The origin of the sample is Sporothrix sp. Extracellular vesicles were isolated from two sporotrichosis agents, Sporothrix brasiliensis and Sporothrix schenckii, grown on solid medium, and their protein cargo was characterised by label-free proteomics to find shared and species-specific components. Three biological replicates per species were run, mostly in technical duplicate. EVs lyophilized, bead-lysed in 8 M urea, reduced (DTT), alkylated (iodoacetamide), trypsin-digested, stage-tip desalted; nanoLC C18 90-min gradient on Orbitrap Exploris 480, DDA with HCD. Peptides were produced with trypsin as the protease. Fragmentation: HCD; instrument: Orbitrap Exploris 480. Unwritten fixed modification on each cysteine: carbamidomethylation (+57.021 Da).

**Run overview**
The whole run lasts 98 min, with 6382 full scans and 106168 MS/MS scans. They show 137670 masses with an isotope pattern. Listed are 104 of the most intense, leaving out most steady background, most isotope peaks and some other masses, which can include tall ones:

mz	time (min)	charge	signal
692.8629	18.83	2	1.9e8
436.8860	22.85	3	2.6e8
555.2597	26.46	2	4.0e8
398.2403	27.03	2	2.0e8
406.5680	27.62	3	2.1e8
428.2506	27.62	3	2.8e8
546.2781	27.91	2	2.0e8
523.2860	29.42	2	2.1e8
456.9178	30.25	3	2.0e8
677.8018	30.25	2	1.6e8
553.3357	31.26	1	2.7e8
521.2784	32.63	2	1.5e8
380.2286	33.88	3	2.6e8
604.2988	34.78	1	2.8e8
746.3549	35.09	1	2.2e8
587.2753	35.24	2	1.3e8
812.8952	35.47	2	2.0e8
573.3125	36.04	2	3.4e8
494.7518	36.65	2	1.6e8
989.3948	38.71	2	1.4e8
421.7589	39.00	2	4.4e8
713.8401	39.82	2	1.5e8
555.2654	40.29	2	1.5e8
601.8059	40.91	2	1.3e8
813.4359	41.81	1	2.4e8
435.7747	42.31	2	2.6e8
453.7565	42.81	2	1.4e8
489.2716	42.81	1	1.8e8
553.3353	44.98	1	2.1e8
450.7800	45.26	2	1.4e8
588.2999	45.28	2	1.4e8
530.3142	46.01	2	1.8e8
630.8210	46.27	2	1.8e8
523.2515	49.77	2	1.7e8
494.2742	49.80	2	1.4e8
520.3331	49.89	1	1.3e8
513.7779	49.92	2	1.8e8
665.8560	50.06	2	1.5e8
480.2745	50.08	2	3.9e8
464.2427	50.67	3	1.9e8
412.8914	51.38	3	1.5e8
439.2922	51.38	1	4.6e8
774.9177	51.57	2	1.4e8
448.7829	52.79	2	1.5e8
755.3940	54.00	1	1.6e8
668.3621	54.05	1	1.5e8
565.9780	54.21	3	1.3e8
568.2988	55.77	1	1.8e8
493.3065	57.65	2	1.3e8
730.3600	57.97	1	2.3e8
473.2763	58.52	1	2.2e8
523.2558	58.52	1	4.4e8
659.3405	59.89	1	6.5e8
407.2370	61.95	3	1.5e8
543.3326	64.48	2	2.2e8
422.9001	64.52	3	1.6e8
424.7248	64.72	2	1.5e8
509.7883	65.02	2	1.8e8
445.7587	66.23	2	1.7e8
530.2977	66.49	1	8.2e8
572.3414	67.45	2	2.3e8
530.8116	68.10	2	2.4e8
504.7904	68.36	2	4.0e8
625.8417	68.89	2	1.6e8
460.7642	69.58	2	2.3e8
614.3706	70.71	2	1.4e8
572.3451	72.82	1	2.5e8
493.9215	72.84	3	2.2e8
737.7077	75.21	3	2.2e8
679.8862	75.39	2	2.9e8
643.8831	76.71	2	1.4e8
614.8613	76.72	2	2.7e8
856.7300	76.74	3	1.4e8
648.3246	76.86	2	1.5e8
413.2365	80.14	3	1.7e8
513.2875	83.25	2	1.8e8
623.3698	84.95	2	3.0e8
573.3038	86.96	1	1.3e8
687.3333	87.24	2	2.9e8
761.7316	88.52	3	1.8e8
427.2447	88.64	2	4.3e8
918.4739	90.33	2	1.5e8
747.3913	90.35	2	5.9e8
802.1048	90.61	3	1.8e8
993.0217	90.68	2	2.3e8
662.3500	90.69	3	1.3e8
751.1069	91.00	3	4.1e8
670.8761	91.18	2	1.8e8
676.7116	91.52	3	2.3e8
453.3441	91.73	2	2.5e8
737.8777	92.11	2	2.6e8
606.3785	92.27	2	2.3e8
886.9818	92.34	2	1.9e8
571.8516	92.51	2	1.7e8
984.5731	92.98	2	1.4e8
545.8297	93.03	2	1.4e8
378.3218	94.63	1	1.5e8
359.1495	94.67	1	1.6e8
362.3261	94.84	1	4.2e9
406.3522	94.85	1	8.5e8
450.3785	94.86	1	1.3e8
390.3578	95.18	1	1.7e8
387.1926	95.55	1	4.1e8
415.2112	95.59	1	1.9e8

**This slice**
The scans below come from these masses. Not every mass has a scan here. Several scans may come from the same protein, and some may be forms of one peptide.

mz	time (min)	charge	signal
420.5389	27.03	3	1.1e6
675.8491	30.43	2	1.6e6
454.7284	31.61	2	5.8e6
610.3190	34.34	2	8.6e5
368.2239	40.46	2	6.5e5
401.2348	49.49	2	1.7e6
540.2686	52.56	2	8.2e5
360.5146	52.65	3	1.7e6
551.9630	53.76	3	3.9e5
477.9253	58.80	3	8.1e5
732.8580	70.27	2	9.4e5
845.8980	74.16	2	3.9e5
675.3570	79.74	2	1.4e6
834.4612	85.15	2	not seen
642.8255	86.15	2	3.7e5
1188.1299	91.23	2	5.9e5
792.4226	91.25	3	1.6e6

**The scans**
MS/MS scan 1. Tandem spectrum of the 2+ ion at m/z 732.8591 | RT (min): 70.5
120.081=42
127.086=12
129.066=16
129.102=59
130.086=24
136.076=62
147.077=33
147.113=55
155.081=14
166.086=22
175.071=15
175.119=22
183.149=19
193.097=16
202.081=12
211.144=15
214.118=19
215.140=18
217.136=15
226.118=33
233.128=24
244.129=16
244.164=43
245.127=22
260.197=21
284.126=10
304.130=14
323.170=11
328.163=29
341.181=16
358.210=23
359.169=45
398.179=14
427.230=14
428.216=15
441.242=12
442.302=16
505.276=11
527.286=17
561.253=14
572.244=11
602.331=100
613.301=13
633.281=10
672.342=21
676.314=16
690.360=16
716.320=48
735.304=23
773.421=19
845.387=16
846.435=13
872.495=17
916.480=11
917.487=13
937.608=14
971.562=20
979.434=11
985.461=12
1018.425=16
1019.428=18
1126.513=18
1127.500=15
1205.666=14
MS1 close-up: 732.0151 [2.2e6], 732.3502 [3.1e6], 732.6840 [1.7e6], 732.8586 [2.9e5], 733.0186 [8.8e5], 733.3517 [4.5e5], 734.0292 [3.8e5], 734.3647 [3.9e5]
Matched peaks: 147.113: y1, 260.197: y2, 979.434: y8, 1126.513: y9, 676.314: y11^2, 211.144: b2, 129.102: y1-H2O, 130.086: y1-NH3, 183.149: a2, 120.081: immonium F
Potential peptides: {"LPQFDSQMEELK": "high"}
From: Homoserine dehydrogenase (HOM6, A0ABP0C9D4, Sporothrix eucalyptigena)

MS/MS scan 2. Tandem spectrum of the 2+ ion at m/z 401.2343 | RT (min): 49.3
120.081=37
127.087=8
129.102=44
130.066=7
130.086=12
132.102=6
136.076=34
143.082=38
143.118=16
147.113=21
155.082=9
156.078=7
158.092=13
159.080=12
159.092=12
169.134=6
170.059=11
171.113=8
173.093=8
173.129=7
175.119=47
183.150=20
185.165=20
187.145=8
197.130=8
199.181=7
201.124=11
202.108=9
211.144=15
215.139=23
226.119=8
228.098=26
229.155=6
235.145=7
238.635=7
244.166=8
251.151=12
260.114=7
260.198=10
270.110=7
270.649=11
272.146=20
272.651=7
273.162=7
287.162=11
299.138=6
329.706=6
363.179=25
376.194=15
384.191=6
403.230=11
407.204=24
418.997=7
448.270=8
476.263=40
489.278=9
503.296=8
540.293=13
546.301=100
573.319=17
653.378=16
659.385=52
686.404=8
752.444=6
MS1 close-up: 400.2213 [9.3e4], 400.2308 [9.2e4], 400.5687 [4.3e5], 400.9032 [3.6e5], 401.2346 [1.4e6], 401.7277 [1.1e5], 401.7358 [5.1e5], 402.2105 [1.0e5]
Matched peaks: no assignments
Potential peptides: no confident match

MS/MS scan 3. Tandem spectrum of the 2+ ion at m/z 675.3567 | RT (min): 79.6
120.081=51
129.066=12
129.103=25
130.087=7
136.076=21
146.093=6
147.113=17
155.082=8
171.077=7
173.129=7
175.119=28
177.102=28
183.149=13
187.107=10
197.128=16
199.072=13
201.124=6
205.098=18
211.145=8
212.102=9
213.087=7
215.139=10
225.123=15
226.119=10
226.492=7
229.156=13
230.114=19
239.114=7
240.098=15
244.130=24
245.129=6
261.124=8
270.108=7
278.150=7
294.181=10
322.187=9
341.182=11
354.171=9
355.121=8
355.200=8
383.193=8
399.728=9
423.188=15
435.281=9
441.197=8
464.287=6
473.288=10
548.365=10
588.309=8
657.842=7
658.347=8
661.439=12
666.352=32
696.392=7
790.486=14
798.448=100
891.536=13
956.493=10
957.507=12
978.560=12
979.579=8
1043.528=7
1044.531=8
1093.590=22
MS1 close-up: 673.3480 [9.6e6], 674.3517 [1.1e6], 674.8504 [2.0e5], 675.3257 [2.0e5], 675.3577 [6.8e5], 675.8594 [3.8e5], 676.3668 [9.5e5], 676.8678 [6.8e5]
Matched peaks: 175.119: y1, 322.187: y2, 548.365: y4, 661.439: y5, 790.486: y6, 891.536: y7, 978.560: y8, 1093.590: y9, 239.114: b2-H2O, 240.098: b2-NH3, 355.121: b3-NH3, 666.352: parent-H2O^2, 120.081: immonium F
Potential peptides: {"QQDSTELLLFR": "high"}
From: Fumarylacetoacetase-like C-terminal domain-containing protein (SEUCBS140593_007111, A0ABP0CCQ9, Sporothrix eucalyptigena)

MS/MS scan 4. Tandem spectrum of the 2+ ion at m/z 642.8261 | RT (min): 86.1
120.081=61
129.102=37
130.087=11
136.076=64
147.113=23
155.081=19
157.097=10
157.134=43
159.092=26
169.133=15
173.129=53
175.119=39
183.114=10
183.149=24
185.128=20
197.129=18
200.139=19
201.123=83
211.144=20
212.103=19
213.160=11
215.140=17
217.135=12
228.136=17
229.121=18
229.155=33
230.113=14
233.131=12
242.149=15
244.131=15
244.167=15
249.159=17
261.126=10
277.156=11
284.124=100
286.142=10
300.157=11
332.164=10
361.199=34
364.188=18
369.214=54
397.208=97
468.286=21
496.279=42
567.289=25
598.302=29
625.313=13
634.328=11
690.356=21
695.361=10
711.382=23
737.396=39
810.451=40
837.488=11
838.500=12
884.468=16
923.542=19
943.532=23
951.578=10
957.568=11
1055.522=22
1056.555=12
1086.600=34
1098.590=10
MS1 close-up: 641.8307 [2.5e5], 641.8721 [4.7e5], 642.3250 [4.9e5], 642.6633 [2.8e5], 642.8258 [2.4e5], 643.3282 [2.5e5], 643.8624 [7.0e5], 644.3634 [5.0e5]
Matched peaks: 175.119: y1, 567.289: y5, 737.396: y7, 884.468: y8, 1055.522: y10, 229.121: b2, 286.142: b3, 201.123: a2, 120.081: immonium F
Potential peptides: {"DLGNFGIFSSAR via the M+1 peak": "low", "DLGNFGIFSASR via the M+1 peak": "very low"}
The fragments do not clearly separate these candidates.

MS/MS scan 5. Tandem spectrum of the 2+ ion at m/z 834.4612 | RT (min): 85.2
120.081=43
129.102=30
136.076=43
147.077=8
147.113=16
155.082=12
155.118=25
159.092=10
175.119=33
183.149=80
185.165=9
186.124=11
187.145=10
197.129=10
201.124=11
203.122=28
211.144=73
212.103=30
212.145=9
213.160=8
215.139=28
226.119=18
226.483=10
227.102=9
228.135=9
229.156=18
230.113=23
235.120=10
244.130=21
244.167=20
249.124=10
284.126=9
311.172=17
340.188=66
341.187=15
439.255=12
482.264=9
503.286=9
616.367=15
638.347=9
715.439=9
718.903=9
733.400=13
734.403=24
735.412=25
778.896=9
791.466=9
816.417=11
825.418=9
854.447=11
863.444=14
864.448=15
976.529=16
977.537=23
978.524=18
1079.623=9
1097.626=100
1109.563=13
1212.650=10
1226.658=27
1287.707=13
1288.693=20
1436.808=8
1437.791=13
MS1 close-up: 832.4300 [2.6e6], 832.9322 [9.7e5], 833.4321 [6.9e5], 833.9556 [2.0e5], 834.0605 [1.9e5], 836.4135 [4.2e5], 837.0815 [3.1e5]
Matched peaks: 147.113: y1, 244.167: y2, 503.286: y5, 616.367: y6, 715.439: y7, 1097.626: y11, 1226.658: y12, 1436.808: y14, 718.903: y14^2, 129.102: y1-H2O, 1079.623: y11-H2O, 203.122: a2
Potential peptides: {"VMPLEPGDLVLTGTPK via the M+1 peak": "high"}
From: Fumarylacetoacetase-like C-terminal domain-containing protein (SEUCBS140593_007111, A0ABP0CCQ9, Sporothrix eucalyptigena)

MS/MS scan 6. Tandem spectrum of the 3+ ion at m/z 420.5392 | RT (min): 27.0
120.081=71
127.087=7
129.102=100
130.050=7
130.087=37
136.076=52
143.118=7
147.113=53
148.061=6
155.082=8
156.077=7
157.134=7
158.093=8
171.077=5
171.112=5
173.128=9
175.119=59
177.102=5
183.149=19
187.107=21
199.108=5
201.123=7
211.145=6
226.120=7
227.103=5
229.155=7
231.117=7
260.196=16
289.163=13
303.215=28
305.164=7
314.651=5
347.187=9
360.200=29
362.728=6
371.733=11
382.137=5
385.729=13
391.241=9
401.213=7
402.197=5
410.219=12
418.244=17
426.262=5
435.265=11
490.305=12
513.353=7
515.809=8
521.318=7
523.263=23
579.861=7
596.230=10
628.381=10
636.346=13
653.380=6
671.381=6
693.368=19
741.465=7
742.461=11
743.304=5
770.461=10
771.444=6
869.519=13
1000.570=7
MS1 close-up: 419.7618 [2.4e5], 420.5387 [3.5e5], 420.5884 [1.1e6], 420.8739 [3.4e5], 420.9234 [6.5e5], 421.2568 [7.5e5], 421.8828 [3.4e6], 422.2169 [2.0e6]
Matched peaks: 175.119: y1, 303.215: y2, 418.244: y3, 523.263: y8^2, 596.230: b5, 743.304: b6, 158.093: y1-NH3, 401.213: y3-NH3, 187.107: a2, 382.137: int. HED, 120.081: immonium F
Potential peptides: {"DVHEDFVDKR": "high"}
From: Squalene synthase (ERG9, A0ABP0BZZ1, Sporothrix eucalyptigena)

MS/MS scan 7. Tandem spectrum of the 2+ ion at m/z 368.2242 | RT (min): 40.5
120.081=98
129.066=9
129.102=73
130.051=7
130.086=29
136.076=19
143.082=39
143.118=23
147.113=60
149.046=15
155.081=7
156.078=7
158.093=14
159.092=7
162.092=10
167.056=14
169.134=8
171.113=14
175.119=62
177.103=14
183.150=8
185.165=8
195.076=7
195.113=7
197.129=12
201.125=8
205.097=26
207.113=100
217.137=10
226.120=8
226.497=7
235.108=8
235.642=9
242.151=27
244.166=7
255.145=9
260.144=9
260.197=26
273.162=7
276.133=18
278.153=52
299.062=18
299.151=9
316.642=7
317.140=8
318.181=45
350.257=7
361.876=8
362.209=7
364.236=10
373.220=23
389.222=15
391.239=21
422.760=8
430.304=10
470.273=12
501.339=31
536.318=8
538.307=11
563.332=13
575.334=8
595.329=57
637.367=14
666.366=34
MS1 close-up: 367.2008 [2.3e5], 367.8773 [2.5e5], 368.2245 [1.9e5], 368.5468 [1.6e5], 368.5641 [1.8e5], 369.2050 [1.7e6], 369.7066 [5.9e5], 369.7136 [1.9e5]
Matched peaks: 147.113: y1, 260.197: y2, 430.304: y4, 501.339: y5, 235.108: b2, 129.102: y1-H2O, 130.086: y1-NH3, 207.113: a2, 278.153: a3, 242.151: int. AAV, 389.222: int. FAAV, 120.081: immonium F
Potential peptides: {"SFAAVIK": "fairly high"}
From: a variant or close relative of Squalene synthase (ERG9, A0ABP0BZZ1, Sporothrix eucalyptigena)
Probably co-isolated: AAGFLMK [z=2] - 143.082: b2, 391.239: y3, 538.307: y4, 595.329: y5, 666.366: y6

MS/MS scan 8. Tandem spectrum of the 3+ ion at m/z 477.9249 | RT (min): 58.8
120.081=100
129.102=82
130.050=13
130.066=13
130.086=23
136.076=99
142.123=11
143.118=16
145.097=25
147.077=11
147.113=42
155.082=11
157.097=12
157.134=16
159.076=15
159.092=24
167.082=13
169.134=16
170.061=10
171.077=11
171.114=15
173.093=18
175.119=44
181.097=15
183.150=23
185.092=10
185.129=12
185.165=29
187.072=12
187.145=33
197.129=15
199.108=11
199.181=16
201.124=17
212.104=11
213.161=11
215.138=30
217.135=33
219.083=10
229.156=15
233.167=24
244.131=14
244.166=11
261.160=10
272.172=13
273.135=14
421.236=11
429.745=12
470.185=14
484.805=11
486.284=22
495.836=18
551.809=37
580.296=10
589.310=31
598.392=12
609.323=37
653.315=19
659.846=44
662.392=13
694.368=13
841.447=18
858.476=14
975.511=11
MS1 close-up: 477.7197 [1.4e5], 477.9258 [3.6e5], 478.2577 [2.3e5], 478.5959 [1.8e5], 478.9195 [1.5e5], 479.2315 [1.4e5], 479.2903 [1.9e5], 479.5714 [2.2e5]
Matched peaks: 175.119: y1, 272.172: y2, 858.476: y7, 429.745: y7^2, 486.284: y8^2, 551.809: y9^2, 609.323: y10^2, 659.846: y11^2, 215.138: b2, 841.447: y7-NH3, 421.236: y7-NH3^2, 197.129: b2-H2O, 187.145: a2
Potential peptides: {"LTDMIESTLRPR": "high"}
From: Insulysin (SEUCBS140593_003506, A0ABP0BGK1, Sporothrix eucalyptigena)

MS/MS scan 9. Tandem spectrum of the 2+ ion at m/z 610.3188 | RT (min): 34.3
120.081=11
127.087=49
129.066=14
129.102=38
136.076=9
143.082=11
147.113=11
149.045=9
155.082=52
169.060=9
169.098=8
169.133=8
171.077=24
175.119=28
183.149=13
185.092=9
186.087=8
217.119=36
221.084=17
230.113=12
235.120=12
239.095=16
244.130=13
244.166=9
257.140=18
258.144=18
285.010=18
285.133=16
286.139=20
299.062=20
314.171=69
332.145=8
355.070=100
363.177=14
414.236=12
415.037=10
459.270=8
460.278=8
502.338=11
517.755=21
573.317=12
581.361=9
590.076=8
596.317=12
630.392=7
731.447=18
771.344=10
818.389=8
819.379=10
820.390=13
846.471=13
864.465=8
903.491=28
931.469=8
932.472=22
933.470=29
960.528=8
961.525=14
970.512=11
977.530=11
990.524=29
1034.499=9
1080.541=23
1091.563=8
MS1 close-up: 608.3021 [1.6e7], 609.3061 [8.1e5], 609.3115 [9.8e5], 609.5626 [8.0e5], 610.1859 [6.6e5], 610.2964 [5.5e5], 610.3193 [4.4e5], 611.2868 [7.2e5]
Matched peaks: 175.119: y1, 502.338: y4, 630.392: y5, 731.447: y6, 846.471: y7, 903.491: y8, 990.524: y9, 1091.563: y10, 129.066: b2, 230.113: b3
Potential peptides: {"GATSGDTQTLLR": "fairly high"}
From: Histidine biosynthesis trifunctional protein (HIS4_1, A0ABP0B6N8, Sporothrix eucalyptigena)

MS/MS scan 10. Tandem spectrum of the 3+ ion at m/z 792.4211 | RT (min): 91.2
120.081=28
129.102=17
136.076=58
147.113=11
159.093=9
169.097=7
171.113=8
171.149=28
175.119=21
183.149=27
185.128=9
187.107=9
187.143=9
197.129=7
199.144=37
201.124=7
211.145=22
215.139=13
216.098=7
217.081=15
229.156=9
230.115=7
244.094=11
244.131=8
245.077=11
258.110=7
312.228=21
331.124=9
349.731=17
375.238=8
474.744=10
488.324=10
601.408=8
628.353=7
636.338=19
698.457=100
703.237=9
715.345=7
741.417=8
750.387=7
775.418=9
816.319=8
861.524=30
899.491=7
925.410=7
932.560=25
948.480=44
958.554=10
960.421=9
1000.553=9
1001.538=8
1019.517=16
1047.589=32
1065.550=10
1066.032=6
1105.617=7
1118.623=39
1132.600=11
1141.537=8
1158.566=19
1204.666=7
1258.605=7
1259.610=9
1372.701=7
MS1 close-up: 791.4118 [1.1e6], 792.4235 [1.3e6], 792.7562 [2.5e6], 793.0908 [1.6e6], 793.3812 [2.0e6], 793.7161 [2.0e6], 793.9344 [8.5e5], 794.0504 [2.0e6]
Matched peaks: 175.119: y1, 375.238: y3, 488.324: y4, 601.408: y5, 698.457: y6, 349.731: y6^2, 861.524: y7, 932.560: y8, 1047.589: y9, 1118.623: y10, 199.144: b2, 312.228: b3, 741.417: b7, 1158.566: b11, 1141.537: b11-NH3, 171.149: a2, 171.113: int. VA, 183.149: int. PL-CO, 201.124: int. LS, 211.145: int. PL, 216.098: int. NT, 244.094: int. QD, 258.110: int. ADA, 331.124: int. DNT, 136.076: immonium Y
Potential peptides: {"VVLVDNTSSQDVADAYPLILSR": "high"}
From: Homoserine dehydrogenase (HOM6, A0ABP0C9D4, Sporothrix eucalyptigena)

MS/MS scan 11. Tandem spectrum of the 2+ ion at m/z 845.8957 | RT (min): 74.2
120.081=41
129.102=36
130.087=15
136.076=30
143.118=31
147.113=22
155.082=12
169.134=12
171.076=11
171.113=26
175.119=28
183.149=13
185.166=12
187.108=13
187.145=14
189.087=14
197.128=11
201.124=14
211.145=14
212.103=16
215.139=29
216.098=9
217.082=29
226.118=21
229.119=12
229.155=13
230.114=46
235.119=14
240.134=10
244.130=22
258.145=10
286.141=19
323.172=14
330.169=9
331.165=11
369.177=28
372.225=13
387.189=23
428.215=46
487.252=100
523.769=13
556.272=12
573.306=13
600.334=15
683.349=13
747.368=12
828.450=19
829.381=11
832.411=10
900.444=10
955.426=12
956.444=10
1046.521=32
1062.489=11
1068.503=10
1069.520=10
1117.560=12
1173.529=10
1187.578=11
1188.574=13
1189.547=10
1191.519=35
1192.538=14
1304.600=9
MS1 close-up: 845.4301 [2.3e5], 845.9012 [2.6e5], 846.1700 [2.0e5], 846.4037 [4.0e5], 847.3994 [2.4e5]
Matched peaks: 147.113: y1, 487.252: y4, 600.334: y5, 1062.489: y9, 1191.519: y10, 1304.600: y11, 171.113: b2, 286.141: b3, 387.189: b4, 129.102: y1-H2O, 130.087: y1-NH3, 1173.529: y10-H2O, 369.177: b4-H2O, 143.118: a2, 258.145: a3, 330.169: int. DTI
Potential peptides: {"AVDTIEDDMTLPNEK": "fairly high"}

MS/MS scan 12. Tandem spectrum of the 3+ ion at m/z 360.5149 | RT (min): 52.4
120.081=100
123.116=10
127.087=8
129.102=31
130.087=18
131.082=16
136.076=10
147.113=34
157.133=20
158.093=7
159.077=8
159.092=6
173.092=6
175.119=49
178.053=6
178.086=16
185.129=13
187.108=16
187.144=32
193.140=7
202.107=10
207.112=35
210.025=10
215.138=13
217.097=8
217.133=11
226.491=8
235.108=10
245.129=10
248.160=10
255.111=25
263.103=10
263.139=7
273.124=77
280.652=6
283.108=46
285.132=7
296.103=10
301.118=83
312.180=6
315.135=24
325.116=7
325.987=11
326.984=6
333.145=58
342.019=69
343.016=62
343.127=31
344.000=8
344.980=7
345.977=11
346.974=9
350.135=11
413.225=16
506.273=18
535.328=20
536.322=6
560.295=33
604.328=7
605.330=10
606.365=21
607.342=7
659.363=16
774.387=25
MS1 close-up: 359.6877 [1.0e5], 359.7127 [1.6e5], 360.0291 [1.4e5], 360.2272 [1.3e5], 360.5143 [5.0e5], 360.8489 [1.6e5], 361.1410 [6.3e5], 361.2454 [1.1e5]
Matched peaks: 175.119: y1, 312.180: y2, 413.225: y3, 207.112: y3^2, 560.295: y4, 280.652: y4^2, 659.363: y5, 774.387: y6, 159.077: b2, 158.093: y1-NH3, 131.082: a2, 350.135: int. SFD, 120.081: immonium F
Potential peptides: {"ASFDVFTHR": "high"}
From: Aldehyde dehydrogenase (HFD1, A0ABP0AS45, Sporothrix eucalyptigena)

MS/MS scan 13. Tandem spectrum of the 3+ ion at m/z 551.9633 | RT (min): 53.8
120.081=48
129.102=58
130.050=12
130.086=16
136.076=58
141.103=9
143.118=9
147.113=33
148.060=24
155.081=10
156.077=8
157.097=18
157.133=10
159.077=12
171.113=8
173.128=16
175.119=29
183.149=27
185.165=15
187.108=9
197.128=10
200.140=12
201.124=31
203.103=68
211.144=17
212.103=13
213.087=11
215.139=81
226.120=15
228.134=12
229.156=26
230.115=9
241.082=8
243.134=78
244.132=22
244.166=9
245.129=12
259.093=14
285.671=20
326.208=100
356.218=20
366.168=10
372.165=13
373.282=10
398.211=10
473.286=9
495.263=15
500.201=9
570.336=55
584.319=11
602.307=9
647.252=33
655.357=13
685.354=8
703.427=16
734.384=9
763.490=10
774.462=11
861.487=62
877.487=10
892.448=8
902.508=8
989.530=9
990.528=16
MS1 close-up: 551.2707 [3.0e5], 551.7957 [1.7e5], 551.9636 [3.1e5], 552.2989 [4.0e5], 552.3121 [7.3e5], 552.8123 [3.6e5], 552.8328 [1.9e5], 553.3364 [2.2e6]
Matched peaks: 175.119: y1, 473.286: y5, 570.336: y6, 285.671: y6^2, 372.165: b3, 584.319: b5, 655.357: b6, 398.211: b8-H2O^2, 136.076: immonium Y
Potential peptides: {"AHYVLAASGVDPGAAVR": "fairly high"}
From: Nuclear pore complex subunit (NIC96, A0ABP0AW88, Sporothrix eucalyptigena)

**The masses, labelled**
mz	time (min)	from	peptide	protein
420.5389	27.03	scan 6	DVHEDFVDKR	ERG9
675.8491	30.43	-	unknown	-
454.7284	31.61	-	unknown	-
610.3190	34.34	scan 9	GATSGDTQTLLR	Histidine biosynthesis trifunctional protein (A0ABP0B6N8)
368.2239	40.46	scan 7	SFAAVIK	a variant or close relative of ERG9
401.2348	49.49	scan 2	unknown	-
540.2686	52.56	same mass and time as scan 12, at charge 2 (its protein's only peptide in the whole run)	ASFDVFTHR	HFD1 (rests on one peptide)
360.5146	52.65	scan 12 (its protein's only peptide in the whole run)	ASFDVFTHR	HFD1 (rests on one peptide)
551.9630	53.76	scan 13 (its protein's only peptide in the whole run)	AHYVLAASGVDPGAAVR	NIC96 (rests on one peptide)
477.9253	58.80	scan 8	LTDMIESTLRPR	Insulysin (A0ABP0BGK1)
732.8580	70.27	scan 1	LPQFDSQMEELK	HOM6
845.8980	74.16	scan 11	AVDTIEDDMTLPNEK	-
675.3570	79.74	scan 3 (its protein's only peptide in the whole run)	QQDSTELLLFR	Fumarylacetoacetase-like C-terminal domain-containing protein (A0ABP0CCQ9) (rests on one peptide)
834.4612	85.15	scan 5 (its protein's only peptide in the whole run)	VMPLEPGDLVLTGTPK via the M+1 peak	Fumarylacetoacetase-like C-terminal domain-containing protein (A0ABP0CCQ9) (rests on one peptide)
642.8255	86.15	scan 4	DLGNFGIFSSAR via the M+1 peak (only a guess)	-
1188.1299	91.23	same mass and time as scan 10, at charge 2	VVLVDNTSSQDVADAYPLILSR	HOM6
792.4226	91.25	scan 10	VVLVDNTSSQDVADAYPLILSR	HOM6

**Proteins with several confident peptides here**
- Scans 1 and 10: 2 peptides of Homoserine dehydrogenase (HOM6, A0ABP0C9D4, Sporothrix eucalyptigena). These scans cover residues 90-111 and 271-282 of its 368 residues.
- Scans 3 and 5: 2 peptides of Fumarylacetoacetase-like C-terminal domain-containing protein (SEUCBS140593_007111, A0ABP0CCQ9, Sporothrix eucalyptigena). These scans cover residues 165-175 and 186-201 of its 244 residues.
- Scans 6 and 7: 2 peptides of Squalene synthase (ERG9, A0ABP0BZZ1, Sporothrix eucalyptigena) or of its close relatives.